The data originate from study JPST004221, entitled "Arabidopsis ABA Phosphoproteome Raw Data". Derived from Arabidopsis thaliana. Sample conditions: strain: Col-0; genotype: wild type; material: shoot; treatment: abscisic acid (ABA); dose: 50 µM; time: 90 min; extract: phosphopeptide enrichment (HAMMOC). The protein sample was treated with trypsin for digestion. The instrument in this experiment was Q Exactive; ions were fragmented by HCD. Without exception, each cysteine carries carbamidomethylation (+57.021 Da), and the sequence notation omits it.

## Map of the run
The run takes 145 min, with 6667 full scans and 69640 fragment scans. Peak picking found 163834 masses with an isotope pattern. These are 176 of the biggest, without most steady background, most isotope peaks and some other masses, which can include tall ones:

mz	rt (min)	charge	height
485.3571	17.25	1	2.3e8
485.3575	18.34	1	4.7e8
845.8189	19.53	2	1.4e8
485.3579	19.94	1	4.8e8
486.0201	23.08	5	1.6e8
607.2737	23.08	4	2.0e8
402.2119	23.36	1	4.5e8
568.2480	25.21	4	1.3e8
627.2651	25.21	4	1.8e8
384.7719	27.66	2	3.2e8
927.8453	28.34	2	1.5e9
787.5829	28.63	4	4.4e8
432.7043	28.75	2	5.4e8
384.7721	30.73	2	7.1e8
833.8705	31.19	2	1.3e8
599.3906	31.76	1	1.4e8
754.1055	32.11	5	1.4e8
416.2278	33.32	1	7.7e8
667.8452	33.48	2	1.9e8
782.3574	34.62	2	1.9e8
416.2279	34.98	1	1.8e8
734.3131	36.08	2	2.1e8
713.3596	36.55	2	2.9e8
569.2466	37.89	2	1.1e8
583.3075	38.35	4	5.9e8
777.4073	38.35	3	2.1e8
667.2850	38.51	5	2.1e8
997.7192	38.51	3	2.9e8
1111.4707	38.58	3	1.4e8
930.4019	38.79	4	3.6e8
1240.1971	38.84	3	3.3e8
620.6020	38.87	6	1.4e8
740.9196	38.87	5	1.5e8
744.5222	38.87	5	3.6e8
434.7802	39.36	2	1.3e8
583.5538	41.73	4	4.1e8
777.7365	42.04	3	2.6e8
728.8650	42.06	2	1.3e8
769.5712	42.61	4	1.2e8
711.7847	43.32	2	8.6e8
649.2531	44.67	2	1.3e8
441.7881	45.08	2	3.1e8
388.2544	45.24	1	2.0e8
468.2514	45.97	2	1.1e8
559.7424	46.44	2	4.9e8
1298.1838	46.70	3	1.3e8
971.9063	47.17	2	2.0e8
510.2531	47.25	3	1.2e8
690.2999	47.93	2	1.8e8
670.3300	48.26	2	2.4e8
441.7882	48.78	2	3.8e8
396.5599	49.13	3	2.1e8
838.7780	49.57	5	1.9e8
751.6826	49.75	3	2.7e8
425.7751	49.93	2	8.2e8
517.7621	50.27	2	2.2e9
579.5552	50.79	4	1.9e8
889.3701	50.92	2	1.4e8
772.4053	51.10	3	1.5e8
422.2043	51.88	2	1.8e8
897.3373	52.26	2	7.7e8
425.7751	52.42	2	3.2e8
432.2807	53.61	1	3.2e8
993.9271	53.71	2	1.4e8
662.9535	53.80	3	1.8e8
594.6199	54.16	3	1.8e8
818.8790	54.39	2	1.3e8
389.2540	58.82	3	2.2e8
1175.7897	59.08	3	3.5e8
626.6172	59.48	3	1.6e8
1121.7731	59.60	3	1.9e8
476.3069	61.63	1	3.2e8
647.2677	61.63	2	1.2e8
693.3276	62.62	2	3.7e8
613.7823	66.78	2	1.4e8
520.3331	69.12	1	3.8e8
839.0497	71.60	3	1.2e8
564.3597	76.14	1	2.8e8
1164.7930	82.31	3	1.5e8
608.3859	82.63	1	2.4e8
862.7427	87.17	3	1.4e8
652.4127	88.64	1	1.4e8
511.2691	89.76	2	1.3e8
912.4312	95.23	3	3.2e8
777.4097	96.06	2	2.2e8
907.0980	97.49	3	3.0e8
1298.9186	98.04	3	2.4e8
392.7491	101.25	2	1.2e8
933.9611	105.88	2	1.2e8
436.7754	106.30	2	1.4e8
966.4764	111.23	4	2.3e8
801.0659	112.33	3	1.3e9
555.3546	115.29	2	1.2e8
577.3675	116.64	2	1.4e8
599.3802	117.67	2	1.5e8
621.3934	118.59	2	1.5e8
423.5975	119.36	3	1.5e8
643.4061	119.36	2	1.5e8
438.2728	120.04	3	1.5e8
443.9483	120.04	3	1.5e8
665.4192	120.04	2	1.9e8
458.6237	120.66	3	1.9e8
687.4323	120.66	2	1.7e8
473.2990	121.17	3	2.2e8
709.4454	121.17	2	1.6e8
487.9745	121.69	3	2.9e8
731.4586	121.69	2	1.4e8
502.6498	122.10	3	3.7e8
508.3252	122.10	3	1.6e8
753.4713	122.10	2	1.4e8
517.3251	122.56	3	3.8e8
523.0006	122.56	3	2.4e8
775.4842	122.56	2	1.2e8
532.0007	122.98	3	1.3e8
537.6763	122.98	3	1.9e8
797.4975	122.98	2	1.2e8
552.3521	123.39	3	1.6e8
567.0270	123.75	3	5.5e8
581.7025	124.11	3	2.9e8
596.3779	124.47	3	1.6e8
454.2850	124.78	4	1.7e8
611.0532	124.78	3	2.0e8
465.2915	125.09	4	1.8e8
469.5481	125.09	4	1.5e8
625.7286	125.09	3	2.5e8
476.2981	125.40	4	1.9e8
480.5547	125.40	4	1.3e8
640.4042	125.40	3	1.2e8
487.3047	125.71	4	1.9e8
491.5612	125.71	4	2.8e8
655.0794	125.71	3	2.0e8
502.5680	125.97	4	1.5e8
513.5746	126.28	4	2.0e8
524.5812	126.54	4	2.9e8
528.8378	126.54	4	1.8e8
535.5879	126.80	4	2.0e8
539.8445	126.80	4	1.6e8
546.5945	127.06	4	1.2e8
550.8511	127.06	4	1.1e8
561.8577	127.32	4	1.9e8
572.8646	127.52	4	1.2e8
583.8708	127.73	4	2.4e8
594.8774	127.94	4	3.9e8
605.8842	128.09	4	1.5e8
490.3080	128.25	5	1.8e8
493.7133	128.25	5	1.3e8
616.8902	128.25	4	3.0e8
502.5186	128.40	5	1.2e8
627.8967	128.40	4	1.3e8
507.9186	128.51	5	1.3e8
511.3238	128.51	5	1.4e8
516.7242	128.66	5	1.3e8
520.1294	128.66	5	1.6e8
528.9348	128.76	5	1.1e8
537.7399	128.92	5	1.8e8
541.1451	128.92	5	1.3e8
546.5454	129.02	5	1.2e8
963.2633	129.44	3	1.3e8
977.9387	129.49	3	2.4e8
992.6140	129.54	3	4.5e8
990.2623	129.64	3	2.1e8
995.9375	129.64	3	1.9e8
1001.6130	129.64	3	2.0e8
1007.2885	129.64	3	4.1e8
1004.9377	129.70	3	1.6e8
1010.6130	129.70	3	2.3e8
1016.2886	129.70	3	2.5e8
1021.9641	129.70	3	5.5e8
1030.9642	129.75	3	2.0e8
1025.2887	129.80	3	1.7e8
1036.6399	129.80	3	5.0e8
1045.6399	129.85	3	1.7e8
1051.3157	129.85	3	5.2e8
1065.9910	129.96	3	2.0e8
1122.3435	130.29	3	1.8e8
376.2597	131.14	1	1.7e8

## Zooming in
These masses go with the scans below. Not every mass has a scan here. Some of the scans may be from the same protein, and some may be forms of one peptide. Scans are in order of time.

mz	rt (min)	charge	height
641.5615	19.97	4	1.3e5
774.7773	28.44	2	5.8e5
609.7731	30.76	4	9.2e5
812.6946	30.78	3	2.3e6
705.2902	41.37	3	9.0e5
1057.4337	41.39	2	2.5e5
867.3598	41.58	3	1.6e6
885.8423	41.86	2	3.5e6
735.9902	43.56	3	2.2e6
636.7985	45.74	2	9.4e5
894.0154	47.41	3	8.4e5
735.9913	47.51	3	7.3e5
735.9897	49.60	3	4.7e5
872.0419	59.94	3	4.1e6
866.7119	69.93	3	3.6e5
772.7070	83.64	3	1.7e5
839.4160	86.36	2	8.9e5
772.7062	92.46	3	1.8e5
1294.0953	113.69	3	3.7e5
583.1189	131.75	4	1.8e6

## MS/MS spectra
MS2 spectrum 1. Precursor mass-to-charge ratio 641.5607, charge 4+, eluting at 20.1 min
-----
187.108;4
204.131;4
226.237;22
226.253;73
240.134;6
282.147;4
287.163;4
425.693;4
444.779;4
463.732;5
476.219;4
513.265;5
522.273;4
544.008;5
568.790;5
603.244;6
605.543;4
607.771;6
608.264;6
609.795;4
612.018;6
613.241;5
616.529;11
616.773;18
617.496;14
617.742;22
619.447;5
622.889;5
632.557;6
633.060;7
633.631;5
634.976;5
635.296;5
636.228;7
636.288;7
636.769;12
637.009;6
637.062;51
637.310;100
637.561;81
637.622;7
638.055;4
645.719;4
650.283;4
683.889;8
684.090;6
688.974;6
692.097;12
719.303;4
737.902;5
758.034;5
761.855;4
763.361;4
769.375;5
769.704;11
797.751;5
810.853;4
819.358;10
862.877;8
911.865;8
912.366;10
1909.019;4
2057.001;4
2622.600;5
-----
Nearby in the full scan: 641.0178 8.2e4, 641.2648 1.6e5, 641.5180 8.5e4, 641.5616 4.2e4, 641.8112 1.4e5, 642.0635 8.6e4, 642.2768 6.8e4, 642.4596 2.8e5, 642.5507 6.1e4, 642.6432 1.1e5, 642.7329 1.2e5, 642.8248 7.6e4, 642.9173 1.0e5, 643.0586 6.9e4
Proposed peptide: none found

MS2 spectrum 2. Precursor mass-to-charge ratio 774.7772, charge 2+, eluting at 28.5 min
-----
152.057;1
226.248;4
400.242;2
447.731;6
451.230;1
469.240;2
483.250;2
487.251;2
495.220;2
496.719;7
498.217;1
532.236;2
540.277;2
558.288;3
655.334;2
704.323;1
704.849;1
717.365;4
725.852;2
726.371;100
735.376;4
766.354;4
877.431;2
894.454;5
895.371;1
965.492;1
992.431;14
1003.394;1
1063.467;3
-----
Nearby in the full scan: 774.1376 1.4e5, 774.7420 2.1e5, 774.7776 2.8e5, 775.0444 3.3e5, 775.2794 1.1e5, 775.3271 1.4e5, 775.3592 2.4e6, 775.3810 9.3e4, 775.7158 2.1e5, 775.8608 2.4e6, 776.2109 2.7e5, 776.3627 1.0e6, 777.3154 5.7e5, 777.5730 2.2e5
Proposed peptide: ENGFNS[Phospho]DGDGDDVK, 60%
Ions assigned:
y10-98 1003.394

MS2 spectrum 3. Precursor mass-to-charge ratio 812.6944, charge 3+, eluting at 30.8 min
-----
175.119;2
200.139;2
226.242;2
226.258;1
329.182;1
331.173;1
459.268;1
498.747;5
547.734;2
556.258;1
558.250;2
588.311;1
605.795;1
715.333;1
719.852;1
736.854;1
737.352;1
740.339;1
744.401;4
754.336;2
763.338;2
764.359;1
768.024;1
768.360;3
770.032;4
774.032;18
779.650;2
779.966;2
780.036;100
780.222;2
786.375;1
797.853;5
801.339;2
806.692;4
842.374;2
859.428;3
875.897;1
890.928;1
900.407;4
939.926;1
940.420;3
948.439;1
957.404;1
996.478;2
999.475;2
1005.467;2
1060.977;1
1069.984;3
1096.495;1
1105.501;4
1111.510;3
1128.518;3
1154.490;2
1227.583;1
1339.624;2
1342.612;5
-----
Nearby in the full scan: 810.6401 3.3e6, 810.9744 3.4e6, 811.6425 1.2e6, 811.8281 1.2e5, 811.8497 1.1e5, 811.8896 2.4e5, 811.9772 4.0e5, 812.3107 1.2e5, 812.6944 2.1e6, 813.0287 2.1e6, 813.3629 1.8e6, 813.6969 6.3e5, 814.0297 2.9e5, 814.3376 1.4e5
Proposed peptide: KAENDENVVEVDHDGVEKSS[Phospho]R, 50%; KAENDENVVEVDHDGVEKS[Phospho]SR, 45%
Ions assigned (first sequence):
y1 175.119
y7 842.374
y8 957.404
y9^2 547.734
y20^2 1154.490
b2 200.139
b3 329.182
b5 558.250
b7 801.339
b8 900.407
b9 999.475
b10 1128.518
b11 1227.583
b12 1342.612
b13^2 740.339
b14^2 797.853
b16^2 875.897
b17^2 940.420
y3-98 331.173
y4-98 459.268
y5-98 588.311
y7-98 744.401
y8-98 859.428
y9-98 996.478
y9-98^2 498.747
y11-98^2 605.795
y12-98 1339.624
y13-98^2 719.852
y16-98^2 890.928
y17-98^2 948.439
y18-98^2 1005.467
y19-98^2 1069.984
y20-98^2 1105.501
precursor-98^3 780.036
precursor-18^3 806.692

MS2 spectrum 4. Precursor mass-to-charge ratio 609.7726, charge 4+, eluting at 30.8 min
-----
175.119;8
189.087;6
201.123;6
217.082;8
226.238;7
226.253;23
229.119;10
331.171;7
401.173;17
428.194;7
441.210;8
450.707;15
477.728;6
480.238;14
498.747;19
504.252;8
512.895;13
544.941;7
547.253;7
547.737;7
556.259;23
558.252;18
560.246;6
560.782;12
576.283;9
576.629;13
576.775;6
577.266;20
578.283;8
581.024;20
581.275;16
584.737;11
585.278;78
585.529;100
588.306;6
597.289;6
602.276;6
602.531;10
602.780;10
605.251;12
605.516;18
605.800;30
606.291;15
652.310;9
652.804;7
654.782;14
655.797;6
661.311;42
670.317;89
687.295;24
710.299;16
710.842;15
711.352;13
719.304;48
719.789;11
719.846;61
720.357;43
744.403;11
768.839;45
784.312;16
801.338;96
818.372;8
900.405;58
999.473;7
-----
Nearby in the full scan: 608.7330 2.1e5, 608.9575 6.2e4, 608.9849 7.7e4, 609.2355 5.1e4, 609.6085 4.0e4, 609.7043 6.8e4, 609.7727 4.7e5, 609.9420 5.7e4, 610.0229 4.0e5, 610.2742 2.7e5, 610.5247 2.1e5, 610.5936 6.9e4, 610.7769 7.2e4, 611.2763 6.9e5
Proposed peptide: KAENDENVVEVDHDGVEKS[Phospho]SR, 60%; KAENDENVVEVDHDGVEKSS[Phospho]R, 40%
Ions assigned (first sequence):
y1 175.119
y9^2 547.737
y10^2 605.251
y11^2 654.782
y12^2 719.304
y13^2 768.839
y13^3 512.895
y14^2 818.372
b5 558.252
b6 687.295
b7 801.338
b7^2 401.173
b8 900.405
b8^2 450.707
b9 999.473
y3-98 331.171
y5-98 588.306
y7-98 744.403
y9-98^2 498.747
y11-98^2 605.800
y12-98^2 670.317
y12-18^2 710.299
y13-98^2 719.846
b7-17 784.312
precursor-98^4 585.278
precursor-17^4 605.516
internal VE-28 201.123
internal VE 229.119
precursor-98^4 13C 585.529

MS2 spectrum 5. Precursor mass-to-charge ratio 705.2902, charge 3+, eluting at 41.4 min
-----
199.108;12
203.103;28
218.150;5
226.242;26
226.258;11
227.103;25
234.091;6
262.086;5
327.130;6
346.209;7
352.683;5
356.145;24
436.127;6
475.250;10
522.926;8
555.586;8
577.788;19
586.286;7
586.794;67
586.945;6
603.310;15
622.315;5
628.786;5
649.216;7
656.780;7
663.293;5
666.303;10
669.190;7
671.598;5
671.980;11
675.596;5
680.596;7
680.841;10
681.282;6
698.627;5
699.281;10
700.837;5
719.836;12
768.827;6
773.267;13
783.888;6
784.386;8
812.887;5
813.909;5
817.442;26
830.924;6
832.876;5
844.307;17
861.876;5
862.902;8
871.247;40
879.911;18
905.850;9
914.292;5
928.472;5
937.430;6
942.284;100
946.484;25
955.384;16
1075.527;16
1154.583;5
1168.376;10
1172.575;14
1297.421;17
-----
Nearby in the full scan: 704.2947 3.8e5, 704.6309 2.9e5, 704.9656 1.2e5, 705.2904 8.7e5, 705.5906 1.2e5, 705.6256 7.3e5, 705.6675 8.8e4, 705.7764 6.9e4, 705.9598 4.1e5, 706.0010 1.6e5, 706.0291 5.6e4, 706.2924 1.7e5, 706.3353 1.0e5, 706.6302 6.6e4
Proposed peptide: DRDS[Phospho]DSDAPEELTQEQAK, 90%; DRDSDS[Phospho]DAPEELTQEQAK, 5%
Ions assigned (first sequence):
y2 218.150
y3 346.209
y4 475.250
y5 603.310
y6^2 352.683
y7 817.442
y8 946.484
y9 1075.527
y10 1172.575
y10^2 586.794
y11^2 622.315
b5 669.190
b7 871.247
b7^2 436.127
b8 942.284
b10 1168.376
b11 1297.421
b11^2 649.216
y5-17 586.286
y8-18 928.472
y10-18^2 577.788
b7-98 773.267
b8-98 844.307
a8 914.292
precursor-18^3 699.281
internal PE-28 199.108
internal PE 227.103
internal PEE 356.145

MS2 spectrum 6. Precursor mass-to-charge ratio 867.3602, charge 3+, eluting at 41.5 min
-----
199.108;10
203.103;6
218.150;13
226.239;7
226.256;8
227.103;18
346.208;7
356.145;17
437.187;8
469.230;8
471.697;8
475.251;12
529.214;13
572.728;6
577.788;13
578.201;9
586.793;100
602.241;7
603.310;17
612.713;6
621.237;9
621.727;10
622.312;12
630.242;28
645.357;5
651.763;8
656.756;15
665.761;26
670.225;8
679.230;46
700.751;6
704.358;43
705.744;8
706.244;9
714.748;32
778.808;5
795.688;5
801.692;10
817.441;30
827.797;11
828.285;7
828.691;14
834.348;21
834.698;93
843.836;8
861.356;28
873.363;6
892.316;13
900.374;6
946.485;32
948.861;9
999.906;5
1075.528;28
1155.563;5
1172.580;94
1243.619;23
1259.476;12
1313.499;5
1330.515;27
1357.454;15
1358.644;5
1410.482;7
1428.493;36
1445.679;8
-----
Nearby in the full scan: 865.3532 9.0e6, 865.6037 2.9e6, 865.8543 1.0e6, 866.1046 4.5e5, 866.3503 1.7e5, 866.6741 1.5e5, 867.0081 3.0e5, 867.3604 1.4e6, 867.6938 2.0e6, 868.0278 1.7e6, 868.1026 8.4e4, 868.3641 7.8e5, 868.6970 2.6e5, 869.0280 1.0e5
Relative to scan 5, this peptide measures about 486.21 Da heavier. Recurring here: scan 5's y4, y5, y7, y8, y9, y10, y10^2 and y11^2. Moved by the same mass, divided by the ion's charge: that scan's b7 to 1357.454 (b11 here), b7^2 to 679.230 (b11^2 here), b8 to 1428.493 (b12 here), b11^2 to 892.316 (b15^2 here).
Proposed peptide: [Acetyl]-SDNKDRDS[Phospho]DSDAPEELTQEQAK, 99%
Ions assigned:
y2 218.150
y3 346.208
y4 475.251
y5 603.310
y6 704.358
y7 817.441
y8 946.485
y9 1075.528
y10 1172.580
y10^2 586.793
y11 1243.619
y11^2 622.312
y12 1358.644
y13 1445.679
b5 602.241
b7 873.363
b7^2 437.187
b9^2 578.201
b11 1357.454
b11^2 679.230
b12 1428.493
b12^2 714.748
b14^2 827.797
b15^2 892.316
b16^2 948.861
y10-17 1155.563
y10-18^2 577.788
b8-98^2 471.697
b9-98^2 529.214
b10-98^2 572.728
b10-18^2 612.713
b11-98 1259.476
b11-98^2 630.242
b11-18^2 670.225
b12-98 1330.515
b12-18 1410.482
b12-98^2 665.761
b12-18^2 705.744
b14-98^2 778.808
precursor-98^3 834.698
precursor-18^3 861.356
internal PE-28 199.108
internal PE 227.103
internal PEE 356.145
internal PEEL 469.230
b12-18^2 13C 706.244

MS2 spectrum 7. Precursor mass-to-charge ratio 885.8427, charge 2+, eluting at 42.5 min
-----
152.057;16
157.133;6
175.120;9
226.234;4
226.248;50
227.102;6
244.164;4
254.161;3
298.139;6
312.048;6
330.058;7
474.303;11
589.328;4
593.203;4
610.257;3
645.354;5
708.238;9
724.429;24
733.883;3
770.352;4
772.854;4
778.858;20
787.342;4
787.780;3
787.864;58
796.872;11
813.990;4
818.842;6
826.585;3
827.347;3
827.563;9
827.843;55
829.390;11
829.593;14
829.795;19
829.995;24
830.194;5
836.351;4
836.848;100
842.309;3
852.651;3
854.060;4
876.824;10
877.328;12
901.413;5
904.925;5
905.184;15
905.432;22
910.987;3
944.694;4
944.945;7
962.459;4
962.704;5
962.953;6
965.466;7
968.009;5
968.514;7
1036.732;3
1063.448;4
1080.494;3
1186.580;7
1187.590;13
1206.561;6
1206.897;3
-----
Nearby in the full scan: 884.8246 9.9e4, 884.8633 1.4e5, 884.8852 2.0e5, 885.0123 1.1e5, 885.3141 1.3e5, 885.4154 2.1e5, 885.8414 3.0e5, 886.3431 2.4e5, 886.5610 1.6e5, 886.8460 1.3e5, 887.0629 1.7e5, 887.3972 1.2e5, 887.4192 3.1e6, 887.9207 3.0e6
Proposed peptide: MMEET[Phospho]VET[Phospho]ADSVIR, 25%
Ions assigned:
y1 175.120
y4 474.303
y5 589.328
precursor-98^2 836.848
precursor-18^2 876.824
precursor-17^2 877.328

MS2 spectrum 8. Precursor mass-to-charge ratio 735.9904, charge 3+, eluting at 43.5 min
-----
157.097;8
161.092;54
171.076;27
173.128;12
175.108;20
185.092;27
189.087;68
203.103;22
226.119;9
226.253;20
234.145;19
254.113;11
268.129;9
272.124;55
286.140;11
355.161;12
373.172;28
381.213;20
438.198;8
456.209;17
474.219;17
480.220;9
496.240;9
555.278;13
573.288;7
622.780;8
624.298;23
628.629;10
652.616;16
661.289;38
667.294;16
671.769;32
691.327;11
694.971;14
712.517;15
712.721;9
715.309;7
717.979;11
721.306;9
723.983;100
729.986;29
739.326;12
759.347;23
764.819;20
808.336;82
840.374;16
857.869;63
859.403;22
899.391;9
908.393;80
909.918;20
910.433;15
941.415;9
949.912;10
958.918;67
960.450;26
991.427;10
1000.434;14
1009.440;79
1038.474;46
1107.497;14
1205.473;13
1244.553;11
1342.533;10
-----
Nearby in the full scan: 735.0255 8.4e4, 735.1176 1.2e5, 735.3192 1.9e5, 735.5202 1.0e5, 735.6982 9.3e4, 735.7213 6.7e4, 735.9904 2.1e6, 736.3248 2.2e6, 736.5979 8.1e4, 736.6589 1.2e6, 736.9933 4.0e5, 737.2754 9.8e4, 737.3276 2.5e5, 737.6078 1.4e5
Proposed peptide: STTTTVSSVHS[Phospho]PTTDQDFSK, 99%
Ions assigned:
y2 234.145
y3 381.213
y4 496.240
y5 624.298
y6 739.326
y7 840.374
y8 941.415
y9 1038.474
y10 1205.473
y11 1342.533
y11^2 671.769
y12^2 721.306
y13^2 764.819
y14^2 808.336
y15^2 857.869
y16^2 908.393
y17^2 958.918
y18^2 1009.440
b2 189.087
y10-98 1107.497
y11-98 1244.553
y11-98^2 622.780
y14-98^2 759.347
y16-98^2 859.403
y16-18^2 899.391
y17-18^2 949.912
y18-98^2 960.450
y18-18^2 1000.434
b2-18 171.076
b3-18 272.124
b4-18 373.172
b5-18 474.219
b6-18 573.288
a2 161.092
precursor-18^3 729.986
internal TT-28 175.108
internal TT-18 185.092
internal TT 203.103

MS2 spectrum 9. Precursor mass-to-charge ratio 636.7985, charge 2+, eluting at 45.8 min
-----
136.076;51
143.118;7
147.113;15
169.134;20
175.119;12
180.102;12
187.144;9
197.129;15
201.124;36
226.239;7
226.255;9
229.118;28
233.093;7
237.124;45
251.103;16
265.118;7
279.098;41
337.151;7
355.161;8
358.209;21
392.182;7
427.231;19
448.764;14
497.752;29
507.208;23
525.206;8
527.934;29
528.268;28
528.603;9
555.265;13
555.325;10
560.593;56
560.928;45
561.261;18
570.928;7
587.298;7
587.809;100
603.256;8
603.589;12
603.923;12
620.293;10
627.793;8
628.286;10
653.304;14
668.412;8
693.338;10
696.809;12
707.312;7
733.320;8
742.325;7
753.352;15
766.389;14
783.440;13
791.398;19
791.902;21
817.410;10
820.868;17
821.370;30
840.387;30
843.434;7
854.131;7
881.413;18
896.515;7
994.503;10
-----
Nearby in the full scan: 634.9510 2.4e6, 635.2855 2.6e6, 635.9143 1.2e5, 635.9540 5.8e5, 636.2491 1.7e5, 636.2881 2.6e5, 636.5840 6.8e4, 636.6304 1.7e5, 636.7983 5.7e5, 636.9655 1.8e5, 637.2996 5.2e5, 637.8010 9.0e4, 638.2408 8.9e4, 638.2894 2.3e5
Proposed peptide: YDLDIKS[Phospho]PNK, 99%
Ions assigned:
y1 147.113
y3 358.209
y4 525.206
y5 653.304
y6 766.389
y7 881.413
y8 994.503
y8^2 497.752
y9^2 555.265
b2 279.098
b3 392.182
b4 507.208
b5 620.293
y4-98 427.231
y5-98 555.325
y6-98 668.412
y7-98 783.440
y8-98 896.515
y8-98^2 448.764
b7-98 817.410
a2 251.103
precursor-98^2 587.809
precursor-18^2 627.793
precursor-17^2 628.286
internal DL-28 201.124
internal DL 229.118
Imm-Y 136.076

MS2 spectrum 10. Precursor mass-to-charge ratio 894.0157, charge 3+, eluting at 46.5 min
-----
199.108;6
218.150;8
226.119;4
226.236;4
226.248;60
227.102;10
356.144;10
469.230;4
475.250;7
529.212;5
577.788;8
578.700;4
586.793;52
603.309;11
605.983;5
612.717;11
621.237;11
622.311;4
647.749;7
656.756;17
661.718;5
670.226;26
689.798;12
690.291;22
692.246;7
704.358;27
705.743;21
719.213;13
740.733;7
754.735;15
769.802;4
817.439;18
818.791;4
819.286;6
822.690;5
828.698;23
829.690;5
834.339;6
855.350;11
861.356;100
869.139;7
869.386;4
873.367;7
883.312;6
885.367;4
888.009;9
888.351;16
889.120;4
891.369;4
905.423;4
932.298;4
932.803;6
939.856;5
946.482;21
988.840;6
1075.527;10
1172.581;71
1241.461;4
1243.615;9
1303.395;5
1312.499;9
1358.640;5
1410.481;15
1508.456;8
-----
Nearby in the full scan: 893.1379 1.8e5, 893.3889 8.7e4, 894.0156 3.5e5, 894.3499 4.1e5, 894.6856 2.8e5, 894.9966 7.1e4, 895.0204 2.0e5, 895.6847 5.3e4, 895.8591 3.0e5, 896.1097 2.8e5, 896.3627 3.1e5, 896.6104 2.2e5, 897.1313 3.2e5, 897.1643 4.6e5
Compared with scan 6, this peptide measures about 79.97 Da heavier. Recurring here: scan 6's y7, y8, y9, y10, y10^2, y11, y11^2 and y12. Moved by the same mass, divided by the ion's charge: that scan's b11^2 to 719.213, b12 to 1508.456, b12^2 to 754.735, b15^2 to 932.298, b16^2 to 988.840.
Proposed peptide: [Acetyl]-SDNKDRDS[Phospho]DS[Phospho]DAPEELTQEQAK, 80%; [Acetyl]-S[Phospho]DNKDRDSDS[Phospho]DAPEELTQEQAK, 15%
Ions assigned (first sequence):
y2 218.150
y4 475.250
y5 603.309
y6 704.358
y7 817.439
y8 946.482
y9 1075.527
y10 1172.581
y10^2 586.793
y11 1243.615
y11^2 622.311
y12 1358.640
b7 873.367
b11^2 719.213
b12 1508.456
b12^2 754.735
b15^2 932.298
b16^2 988.840
y10-18^2 577.788
b7-18 855.350
b9-98^2 529.212
b10-98^2 612.717
b11-98^2 670.226
b12-98 1410.481
b12-98^2 705.743
b14-98^2 818.791
b15-98^2 883.312
b16-98^2 939.856
precursor-98^3 861.356
precursor-18^3 888.009
internal PE-28 199.108
internal PE 227.102
internal PEE 356.144
internal PEEL 469.230
b14-98^2 13C 819.286
precursor-18^3 13C 888.351
b15^2 13C 932.803

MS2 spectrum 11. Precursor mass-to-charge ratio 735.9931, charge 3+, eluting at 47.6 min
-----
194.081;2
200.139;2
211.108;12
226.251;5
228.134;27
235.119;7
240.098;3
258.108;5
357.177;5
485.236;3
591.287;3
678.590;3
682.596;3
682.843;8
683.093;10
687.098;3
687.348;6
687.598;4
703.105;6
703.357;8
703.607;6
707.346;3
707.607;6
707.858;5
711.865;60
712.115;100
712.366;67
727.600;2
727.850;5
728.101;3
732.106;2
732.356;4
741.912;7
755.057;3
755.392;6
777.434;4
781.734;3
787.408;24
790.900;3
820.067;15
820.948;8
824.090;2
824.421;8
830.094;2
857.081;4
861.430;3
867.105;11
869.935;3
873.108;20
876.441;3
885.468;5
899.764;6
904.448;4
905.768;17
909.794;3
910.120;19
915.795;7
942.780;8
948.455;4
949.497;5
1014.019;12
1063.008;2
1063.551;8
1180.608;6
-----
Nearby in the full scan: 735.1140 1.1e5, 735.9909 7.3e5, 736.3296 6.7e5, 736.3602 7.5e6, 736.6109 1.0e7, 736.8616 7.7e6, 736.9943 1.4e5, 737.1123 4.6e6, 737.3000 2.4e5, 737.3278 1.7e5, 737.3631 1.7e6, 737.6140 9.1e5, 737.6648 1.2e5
Proposed peptide: STTTTVSSVHSPTTDQDFS[Phospho]K, 25%; STTTTVSSVHS[Phospho]PTTDQDFSK, 15%
Ions assigned (first sequence):
b6 591.287

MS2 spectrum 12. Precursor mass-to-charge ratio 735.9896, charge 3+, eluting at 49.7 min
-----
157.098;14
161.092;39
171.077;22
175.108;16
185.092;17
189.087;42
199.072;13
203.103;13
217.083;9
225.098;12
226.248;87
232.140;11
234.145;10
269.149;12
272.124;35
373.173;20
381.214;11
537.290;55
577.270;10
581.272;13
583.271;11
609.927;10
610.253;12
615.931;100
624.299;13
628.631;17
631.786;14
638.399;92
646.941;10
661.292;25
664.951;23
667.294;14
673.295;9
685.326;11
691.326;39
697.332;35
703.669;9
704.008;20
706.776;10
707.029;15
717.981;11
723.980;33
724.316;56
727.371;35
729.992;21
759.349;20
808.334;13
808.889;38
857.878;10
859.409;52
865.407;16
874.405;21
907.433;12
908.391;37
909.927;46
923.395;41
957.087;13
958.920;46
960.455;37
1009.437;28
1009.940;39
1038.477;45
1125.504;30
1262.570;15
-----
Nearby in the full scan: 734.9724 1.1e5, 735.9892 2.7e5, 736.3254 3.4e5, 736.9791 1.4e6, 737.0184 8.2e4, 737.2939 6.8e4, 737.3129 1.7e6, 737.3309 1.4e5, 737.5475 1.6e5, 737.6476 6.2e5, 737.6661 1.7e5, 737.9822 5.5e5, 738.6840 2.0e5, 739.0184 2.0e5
Same precursor as scan 8, but 6 min later. A modification may sit on another residue here, which would move the fragments between the two sites. Shared peaks include that scan's y3, y5, y9, y14^2, y15^2, y16^2, y17^2 and y18^2.
Proposed peptide: STTTTVS[Phospho]SVHSPTTDQDFSK, 75%; STTTTVSS[Phospho]VHSPTTDQDFSK, 20%
Ions assigned (first sequence):
y2 234.145
y3 381.214
y5 624.299
y9 1038.477
y10 1125.504
y11 1262.570
y11^2 631.786
y14^2 808.334
y15^2 857.878
y16^2 908.391
y17^2 958.920
y18^2 1009.437
y18^3 673.295
b2 189.087
y14-98^2 759.349
y15-98^2 808.889
y16-98^2 859.409
y17-98^2 909.927
y18-98^2 960.455
b2-18 171.077
b3-18 272.124
b4-18 373.173
b14-98^2 685.326
a2 161.092
precursor-18^3 729.992
internal SP-28 157.098
internal TT-28 175.108
internal SP 185.092
internal TD-18 199.072
internal TT 203.103
internal TD 217.083
internal HS 225.098
y18^2 13C 1009.940

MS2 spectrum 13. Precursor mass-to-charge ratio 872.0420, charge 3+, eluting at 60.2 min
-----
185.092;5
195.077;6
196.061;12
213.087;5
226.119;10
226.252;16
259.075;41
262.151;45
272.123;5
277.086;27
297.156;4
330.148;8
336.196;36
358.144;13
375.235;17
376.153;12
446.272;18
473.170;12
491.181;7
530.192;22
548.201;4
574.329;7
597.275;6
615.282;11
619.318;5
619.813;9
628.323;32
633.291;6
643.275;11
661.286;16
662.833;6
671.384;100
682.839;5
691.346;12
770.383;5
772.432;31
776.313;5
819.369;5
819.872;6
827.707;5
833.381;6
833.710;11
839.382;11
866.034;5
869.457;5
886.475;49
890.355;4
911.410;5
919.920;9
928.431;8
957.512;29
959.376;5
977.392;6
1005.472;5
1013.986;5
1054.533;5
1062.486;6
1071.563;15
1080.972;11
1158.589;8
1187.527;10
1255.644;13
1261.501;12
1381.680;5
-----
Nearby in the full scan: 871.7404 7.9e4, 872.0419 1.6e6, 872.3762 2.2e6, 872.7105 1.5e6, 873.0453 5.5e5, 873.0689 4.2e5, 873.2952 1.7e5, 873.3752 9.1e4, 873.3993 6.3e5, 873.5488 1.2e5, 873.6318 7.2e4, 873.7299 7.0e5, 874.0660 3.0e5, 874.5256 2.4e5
Proposed peptide: EM[Oxidation]VDGIDNSGTGS[Phospho]PSNANTPQALSR, 98%
Ions assigned:
y2 262.151
y3 375.235
y4 446.272
y5 574.329
y6 671.384
y6^2 336.196
y7 772.432
y8 886.475
y9 957.512
y10 1071.563
y11 1158.589
y12 1255.644
y12^2 628.323
y16^2 819.369
b2 277.086
b3 376.153
b4 491.181
b5 548.201
b6 661.286
b7 776.313
b8 890.355
b9 977.392
y10-17 1054.533
y12-18^2 619.318
y12-17^2 619.813
y13-98^2 662.833
y14-98 1381.680
y14-98^2 691.346
y16-98^2 770.383
y19-98^2 928.431
b2-64 213.087
b2-18 259.075
b3-18 358.144
b4-18 473.170
b5-18 530.192
b6-18 643.275
b9-18 959.376
b13-98 1261.501
a6 633.291
precursor-98^3 839.382
precursor-18^3 866.034
internal PS 185.092
internal PQ 226.119
internal VDG 272.123
internal PQA 297.156
y16^2 13C 819.872

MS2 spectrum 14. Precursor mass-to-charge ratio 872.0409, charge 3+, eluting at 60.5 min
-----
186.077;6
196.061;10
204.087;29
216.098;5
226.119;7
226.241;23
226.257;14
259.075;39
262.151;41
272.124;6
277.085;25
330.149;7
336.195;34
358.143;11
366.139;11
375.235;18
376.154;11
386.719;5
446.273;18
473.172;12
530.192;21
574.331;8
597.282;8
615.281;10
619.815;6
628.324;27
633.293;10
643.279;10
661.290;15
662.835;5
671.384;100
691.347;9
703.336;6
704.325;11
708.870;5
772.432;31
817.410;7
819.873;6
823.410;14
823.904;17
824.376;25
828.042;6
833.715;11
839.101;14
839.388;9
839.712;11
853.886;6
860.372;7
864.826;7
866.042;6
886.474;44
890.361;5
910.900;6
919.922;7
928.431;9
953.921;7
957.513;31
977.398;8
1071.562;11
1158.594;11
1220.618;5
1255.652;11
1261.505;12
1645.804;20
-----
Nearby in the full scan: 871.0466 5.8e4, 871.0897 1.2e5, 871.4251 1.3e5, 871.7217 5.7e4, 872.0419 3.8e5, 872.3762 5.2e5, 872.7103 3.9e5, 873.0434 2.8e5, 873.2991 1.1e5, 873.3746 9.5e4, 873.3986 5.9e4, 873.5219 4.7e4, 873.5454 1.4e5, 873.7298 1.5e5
The same precursor as scan 13 and at about the same time. Shared peaks include that scan's y6, y6^2, y7, y8, y9, y10, y11 and y12^2.
Proposed peptide: EM[Oxidation]VDGIDNSGTGS[Phospho]PSNANTPQALSR, 98%
Ions assigned:
y2 262.151
y3 375.235
y4 446.273
y5 574.331
y6 671.384
y6^2 336.195
y7 772.432
y7^2 386.719
y8 886.474
y9 957.513
y10 1071.562
y11 1158.594
y12^2 628.324
b2 277.085
b3 376.154
b6 661.290
b8 890.361
b9 977.398
y12-17^2 619.815
y13-98^2 662.835
y14-98^2 691.347
y17-18^2 853.886
y18-18^2 910.900
y19-98^2 928.431
b2-18 259.075
b3-18 358.143
b4-18 473.172
b5-18 530.192
b6-18 643.279
b13-98 1261.505
a6 633.293
precursor-98^3 839.388
precursor-18^3 866.042
internal NT 216.098
internal PQ 226.119
internal VDG 272.124

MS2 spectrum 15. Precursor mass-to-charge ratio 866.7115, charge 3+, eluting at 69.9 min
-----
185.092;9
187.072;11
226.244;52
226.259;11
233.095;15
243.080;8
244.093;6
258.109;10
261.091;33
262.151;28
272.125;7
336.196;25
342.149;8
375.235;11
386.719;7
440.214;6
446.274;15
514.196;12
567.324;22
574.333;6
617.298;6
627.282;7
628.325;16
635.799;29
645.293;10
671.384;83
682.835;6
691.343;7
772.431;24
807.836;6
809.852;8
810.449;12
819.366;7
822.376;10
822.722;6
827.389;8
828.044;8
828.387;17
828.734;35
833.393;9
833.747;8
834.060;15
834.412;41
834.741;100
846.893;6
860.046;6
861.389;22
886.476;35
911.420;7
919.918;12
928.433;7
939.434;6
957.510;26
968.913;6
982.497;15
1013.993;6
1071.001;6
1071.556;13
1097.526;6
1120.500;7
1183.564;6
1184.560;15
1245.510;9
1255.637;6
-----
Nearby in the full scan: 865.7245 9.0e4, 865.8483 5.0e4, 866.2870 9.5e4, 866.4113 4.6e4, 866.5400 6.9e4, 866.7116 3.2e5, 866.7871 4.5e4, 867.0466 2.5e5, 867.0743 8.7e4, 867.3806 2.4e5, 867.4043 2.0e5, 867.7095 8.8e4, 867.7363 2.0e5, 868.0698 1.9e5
Compared with scan 14, this peptide measures about 15.99 Da lighter. Recurring here: that scan's y6, y6^2, y7, y7^2, y8, y9, y10 and y12^2. Moved by the same mass: that scan's b2 to 261.091, b6 to 645.293.
Proposed peptide: EMVDGIDNSGTGS[Phospho]PSNANTPQALSR, 85%; EMVDGIDNSGT[Phospho]GSPSNANTPQALSR, 5%; EMVDGIDNS[Phospho]GTGSPSNANTPQALSR, 5%
Ions assigned (first sequence):
y2 262.151
y3 375.235
y4 446.274
y5 574.333
y6 671.384
y6^2 336.196
y7 772.431
y7^2 386.719
y8 886.476
y9 957.510
y10 1071.556
y12 1255.637
y12^2 628.325
y16^2 819.366
y18^2 919.918
b2 261.091
b6 645.293
y14-98^2 691.343
y19-98^2 928.433
y19-17^2 968.913
y22-98^2 1071.001
b2-18 243.080
b3-18 342.149
b5-18 514.196
b6-18 627.282
b13-98 1245.510
a2 233.095
a6 617.298
precursor-98^3 834.060
internal PS 185.092
internal VDG 272.125

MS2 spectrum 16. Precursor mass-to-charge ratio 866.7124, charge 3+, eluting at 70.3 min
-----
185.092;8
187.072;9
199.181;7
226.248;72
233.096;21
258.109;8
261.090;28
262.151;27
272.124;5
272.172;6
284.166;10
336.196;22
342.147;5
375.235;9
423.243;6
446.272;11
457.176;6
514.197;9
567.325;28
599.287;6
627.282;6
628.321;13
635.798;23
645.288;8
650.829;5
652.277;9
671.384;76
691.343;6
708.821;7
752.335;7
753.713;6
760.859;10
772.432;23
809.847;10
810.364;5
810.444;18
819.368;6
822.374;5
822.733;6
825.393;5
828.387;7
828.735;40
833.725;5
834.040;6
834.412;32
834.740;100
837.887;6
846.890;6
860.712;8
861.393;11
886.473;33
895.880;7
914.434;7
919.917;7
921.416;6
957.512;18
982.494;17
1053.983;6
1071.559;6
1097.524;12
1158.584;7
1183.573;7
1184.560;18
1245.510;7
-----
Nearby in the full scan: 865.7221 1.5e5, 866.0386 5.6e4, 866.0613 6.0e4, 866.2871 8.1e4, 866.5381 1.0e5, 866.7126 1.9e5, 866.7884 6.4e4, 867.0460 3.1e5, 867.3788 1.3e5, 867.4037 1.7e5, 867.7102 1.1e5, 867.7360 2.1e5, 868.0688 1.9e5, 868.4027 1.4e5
Same precursor as scan 15 and at about the same time. Shared peaks include scan 15's y6, y6^2, y7, y8, y9, y10, y12^2 and y16^2.
Proposed peptide: EMVDGIDNSGTGS[Phospho]PSNANTPQALSR, 90%; EMVDGIDNSGT[Phospho]GSPSNANTPQALSR, 5%
Ions assigned (first sequence):
y2 262.151
y3 375.235
y4 446.272
y6 671.384
y6^2 336.196
y7 772.432
y8 886.473
y9 957.512
y10 1071.559
y11 1158.584
y12^2 628.321
y16^2 819.368
b2 261.090
b6 645.288
y14-98^2 691.343
y16-18^2 810.364
b3-18 342.147
b4-18 457.176
b5-18 514.197
b6-18 627.282
b13-98 1245.510
a2 233.096
precursor-18^3 860.712
internal VDG 272.124

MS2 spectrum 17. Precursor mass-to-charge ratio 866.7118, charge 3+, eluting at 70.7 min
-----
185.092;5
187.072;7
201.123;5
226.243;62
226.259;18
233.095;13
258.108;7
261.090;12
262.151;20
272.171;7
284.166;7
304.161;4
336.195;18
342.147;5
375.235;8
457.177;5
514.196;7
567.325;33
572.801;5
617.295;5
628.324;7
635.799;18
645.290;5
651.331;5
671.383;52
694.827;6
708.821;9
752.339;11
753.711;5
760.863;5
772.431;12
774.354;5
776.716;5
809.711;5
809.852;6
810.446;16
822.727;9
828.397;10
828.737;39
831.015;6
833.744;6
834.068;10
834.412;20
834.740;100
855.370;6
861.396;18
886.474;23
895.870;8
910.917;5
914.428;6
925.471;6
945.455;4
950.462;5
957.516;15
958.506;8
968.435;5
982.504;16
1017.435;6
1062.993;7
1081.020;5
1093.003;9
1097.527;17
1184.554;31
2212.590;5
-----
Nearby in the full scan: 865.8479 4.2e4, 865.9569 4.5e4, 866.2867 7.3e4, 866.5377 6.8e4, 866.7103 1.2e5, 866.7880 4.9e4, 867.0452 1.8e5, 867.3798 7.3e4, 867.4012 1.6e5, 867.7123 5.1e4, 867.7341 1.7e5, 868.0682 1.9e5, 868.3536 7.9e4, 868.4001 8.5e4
Same precursor as scan 15. Recurring here: that scan's y2, y3, y6, y6^2, y7, y8, y9 and y12^2.
Proposed peptide: EMVDGIDNSGTGS[Phospho]PSNANTPQALSR, 70%; EMVDGIDNS[Phospho]GTGSPSNANTPQALSR, 15%; EMVDGIDNSGT[Phospho]GSPSNANTPQALSR, 5%
Ions assigned (first sequence):
y2 262.151
y3 375.235
y6 671.383
y6^2 336.195
y7 772.431
y8 886.474
y9 957.516
y12^2 628.324
b2 261.090
b6 645.290
b3-18 342.147
b4-18 457.177
b5-18 514.196
a2 233.095
a6 617.295

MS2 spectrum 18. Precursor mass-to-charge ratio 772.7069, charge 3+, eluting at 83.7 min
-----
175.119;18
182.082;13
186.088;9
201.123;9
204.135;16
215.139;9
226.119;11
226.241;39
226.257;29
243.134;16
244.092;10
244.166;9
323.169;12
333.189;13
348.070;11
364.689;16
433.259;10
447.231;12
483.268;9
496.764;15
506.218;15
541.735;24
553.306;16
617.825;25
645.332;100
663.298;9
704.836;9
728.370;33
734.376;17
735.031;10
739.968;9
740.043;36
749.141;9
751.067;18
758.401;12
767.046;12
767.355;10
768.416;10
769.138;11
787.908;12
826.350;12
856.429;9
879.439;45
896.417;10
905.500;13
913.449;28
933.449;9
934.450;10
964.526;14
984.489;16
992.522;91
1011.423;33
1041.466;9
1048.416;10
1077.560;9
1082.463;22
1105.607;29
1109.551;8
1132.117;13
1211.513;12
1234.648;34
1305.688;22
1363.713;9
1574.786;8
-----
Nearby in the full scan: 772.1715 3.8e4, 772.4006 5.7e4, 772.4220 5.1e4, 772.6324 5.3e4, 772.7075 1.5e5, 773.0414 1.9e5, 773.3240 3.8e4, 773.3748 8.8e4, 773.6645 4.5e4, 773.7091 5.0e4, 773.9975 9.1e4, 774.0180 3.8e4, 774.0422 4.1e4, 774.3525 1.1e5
Proposed peptide: LYRPDSFIIEAGQT[Phospho]PTNTGR, 95%
Ions assigned:
y1 175.119
y3 333.189
y4 447.231
y7 826.350
y9 1011.423
y9^2 506.218
y10 1082.463
y10^2 541.735
y11 1211.513
b3 433.259
b5 645.332
b5^2 323.169
b7 879.439
b8 992.522
b8^2 496.764
b9 1105.607
b9^2 553.306
b10 1234.648
b10^2 617.825
b11 1305.688
y7-98 728.370
y7-98^2 364.689
y8-98 856.429
y9-98 913.449
y10-98 984.489
a8 964.526
precursor-98^3 740.043
internal GQ 186.088
internal IE-28 215.139
internal IE 243.134

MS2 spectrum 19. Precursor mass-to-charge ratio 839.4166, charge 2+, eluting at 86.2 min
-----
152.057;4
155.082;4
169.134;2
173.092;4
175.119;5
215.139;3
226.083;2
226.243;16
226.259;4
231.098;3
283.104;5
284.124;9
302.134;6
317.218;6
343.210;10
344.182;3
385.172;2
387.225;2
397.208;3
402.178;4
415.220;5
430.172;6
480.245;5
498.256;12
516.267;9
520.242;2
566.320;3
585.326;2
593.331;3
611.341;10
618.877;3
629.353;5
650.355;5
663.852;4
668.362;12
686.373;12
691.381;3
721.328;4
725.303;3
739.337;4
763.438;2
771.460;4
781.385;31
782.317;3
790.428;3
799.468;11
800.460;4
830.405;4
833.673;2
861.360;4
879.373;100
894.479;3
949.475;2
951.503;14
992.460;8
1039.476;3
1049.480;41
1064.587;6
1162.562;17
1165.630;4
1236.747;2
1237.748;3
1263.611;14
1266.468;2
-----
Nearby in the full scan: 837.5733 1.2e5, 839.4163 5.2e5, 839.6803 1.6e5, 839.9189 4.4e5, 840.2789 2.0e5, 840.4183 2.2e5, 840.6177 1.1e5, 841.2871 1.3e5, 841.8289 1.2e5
Proposed peptide: ATELTLGLPGSQS[Phospho]PAR, 85%; ATELTLGLPGS[Phospho]QSPAR, 10%
Ions assigned (first sequence):
y1 175.119
y3 343.210
y6 725.303
y7 782.317
y8 879.373
y9 992.460
y10 1049.480
y11 1162.562
y12 1263.611
b2 173.092
b3 302.134
b4 415.220
b5 516.267
b6 629.353
b7 686.373
y8-18 861.360
y9-98 894.479
y10-98 951.503
y11-98 1064.587
y12-98 1165.630
b2-18 155.082
b3-18 284.124
b4-18 397.208
b5-18 498.256
b6-18 611.341
b7-18 668.362
a4 387.225
precursor-98^2 790.428
precursor-18^2 830.405
internal LT 215.139
internal TE 231.098
internal TEL 344.182

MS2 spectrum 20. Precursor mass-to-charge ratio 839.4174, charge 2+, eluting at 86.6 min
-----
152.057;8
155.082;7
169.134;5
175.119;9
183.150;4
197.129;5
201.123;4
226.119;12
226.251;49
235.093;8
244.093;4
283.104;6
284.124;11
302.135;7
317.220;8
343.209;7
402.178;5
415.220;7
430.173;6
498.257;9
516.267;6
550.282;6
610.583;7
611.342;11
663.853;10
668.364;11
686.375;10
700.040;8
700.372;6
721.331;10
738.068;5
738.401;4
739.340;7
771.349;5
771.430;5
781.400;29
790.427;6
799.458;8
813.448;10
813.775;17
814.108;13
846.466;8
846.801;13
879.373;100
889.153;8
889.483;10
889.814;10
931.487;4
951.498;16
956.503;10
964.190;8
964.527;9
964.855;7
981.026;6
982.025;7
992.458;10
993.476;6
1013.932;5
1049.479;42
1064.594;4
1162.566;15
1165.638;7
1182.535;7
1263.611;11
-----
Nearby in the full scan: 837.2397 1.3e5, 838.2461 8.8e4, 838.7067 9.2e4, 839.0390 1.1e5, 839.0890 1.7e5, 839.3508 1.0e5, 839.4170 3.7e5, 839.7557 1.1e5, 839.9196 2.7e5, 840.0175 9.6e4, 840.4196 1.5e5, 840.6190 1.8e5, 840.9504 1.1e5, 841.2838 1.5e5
Same precursor as scan 19 and at about the same time. Recurring here: that scan's b7, y1, y3, y8, y9, y10, y11 and y12.
Proposed peptide: ATELTLGLPGSQS[Phospho]PAR, 80%; ATELTLGLPGS[Phospho]QSPAR, 15%
Ions assigned (first sequence):
y1 175.119
y3 343.209
y8 879.373
y9 992.458
y10 1049.479
y11 1162.566
y12 1263.611
b3 302.135
b4 415.220
b5 516.267
b7 686.375
b8 799.458
y8-98 781.400
y10-98 951.498
y11-98 1064.594
y12-98 1165.638
b2-18 155.082
b3-18 284.124
b5-18 498.257
b6-18 611.342
b7-18 668.364
precursor-98^2 790.427

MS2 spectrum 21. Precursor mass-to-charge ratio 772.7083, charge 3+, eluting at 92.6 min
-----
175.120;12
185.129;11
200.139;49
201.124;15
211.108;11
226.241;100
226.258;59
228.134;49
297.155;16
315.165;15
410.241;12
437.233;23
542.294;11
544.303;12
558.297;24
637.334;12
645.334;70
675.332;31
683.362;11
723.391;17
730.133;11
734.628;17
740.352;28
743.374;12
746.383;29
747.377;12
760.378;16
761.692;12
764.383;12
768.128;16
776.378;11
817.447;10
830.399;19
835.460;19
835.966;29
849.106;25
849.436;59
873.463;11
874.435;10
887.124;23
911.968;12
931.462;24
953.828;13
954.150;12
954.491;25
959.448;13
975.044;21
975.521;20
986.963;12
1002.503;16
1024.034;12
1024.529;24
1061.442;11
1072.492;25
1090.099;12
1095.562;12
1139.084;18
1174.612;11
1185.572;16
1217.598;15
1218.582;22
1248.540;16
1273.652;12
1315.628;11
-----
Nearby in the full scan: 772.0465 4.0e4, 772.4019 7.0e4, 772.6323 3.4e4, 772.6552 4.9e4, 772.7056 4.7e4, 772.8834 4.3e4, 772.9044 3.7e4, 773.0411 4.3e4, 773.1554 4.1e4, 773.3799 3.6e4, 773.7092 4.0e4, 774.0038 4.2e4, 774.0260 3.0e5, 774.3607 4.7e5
Proposed peptide: LYRPDS[Phospho]FIIEAGQTPTNTGR, 80%; LY[Phospho]RPDSFIIEAGQTPTNTGR, 10%
Ions assigned (first sequence):
y1 175.120
y7 746.383
y8 874.435
y9 931.462
y10 1002.503
b5 645.334
b8 1072.492
b9 1185.572
b9-98^2 544.303

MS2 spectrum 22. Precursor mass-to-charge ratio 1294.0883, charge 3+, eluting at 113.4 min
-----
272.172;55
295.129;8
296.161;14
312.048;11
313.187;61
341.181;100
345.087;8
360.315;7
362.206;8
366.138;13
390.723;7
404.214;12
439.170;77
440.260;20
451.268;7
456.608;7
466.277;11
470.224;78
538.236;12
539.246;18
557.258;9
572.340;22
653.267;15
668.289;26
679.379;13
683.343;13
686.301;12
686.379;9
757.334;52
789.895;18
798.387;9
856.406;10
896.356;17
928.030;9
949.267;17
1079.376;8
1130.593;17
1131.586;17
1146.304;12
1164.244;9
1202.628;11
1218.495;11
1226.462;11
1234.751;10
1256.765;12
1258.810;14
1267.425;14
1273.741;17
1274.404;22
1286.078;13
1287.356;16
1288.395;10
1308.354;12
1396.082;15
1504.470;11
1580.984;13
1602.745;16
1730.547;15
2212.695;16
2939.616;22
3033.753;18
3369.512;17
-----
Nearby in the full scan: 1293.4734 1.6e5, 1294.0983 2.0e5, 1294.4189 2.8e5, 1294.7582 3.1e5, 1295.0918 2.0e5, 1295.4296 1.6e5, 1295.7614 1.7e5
Proposed peptide: no confident match

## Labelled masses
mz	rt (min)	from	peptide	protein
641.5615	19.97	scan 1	not assigned	-
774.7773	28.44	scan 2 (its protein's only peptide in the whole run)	ENGFNS[Phospho]DGDGDDVK (uncertain)	At4g14840 (O23339), if the peptide is right (rests on one peptide)
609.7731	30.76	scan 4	KAENDENVVEVDHDGVEKS[Phospho]SR (site uncertain)	SWA2
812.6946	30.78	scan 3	KAENDENVVEVDHDGVEKSS[Phospho]R (site uncertain)	SWA2
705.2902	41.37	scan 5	DRDS[Phospho]DSDAPEELTQEQAK (site uncertain)	Uncharacterized protein (A0A5S9XZC8)
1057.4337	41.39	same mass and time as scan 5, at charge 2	DRDS[Phospho]DSDAPEELTQEQAK (site uncertain)	Uncharacterized protein (A0A5S9XZC8)
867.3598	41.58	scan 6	[Acetyl]-SDNKDRDS[Phospho]DSDAPEELTQEQAK	Uncharacterized protein (A0A5S9XZC8)
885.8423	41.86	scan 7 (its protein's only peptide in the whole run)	MMEET[Phospho]VET[Phospho]ADSVIR (only a guess)	EXO70H1, if the peptide is right (rests on one peptide)
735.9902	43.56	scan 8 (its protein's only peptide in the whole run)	STTTTVSSVHS[Phospho]PTTDQDFSK	CPK6 (rests on one peptide)
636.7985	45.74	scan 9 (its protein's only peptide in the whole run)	YDLDIKS[Phospho]PNK	ENO3 (rests on one peptide)
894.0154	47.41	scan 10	[Acetyl]-SDNKDRDS[Phospho]DS[Phospho]DAPEELTQEQAK (site uncertain)	Uncharacterized protein (A0A5S9XZC8)
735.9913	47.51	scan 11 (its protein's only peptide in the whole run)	STTTTVSSVHSPTTDQDFS[Phospho]K (only a guess)	CPK6, if the peptide is right (rests on one peptide)
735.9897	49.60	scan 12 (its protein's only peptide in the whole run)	STTTTVS[Phospho]SVHSPTTDQDFSK (site uncertain)	CPK6 (rests on one peptide)
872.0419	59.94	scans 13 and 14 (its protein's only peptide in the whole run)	EM[Oxidation]VDGIDNSGTGS[Phospho]PSNANTPQALSR	PLDBETA1 (rests on one peptide)
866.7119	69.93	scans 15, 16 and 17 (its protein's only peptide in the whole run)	EMVDGIDNSGTGS[Phospho]PSNANTPQALSR (site uncertain)	PLDBETA1 (rests on one peptide)
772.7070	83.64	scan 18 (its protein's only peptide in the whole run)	LYRPDSFIIEAGQT[Phospho]PTNTGR	Potassium transporter (A0A7G2EZA2) (rests on one peptide)
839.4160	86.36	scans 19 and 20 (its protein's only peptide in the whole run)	ATELTLGLPGSQS[Phospho]PAR (site uncertain)	IAA9 (rests on one peptide)
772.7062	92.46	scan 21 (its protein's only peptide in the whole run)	LYRPDS[Phospho]FIIEAGQTPTNTGR (site uncertain)	Potassium transporter (A0A7G2EZA2) (rests on one peptide)
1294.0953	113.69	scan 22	not assigned	-
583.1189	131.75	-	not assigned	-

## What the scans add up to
- Scans 5, 6 and 10: 2 peptides of Uncharacterized protein (At4g37090, A0A5S9XZC8). These scans cover residues 2-23 of its 186 residues.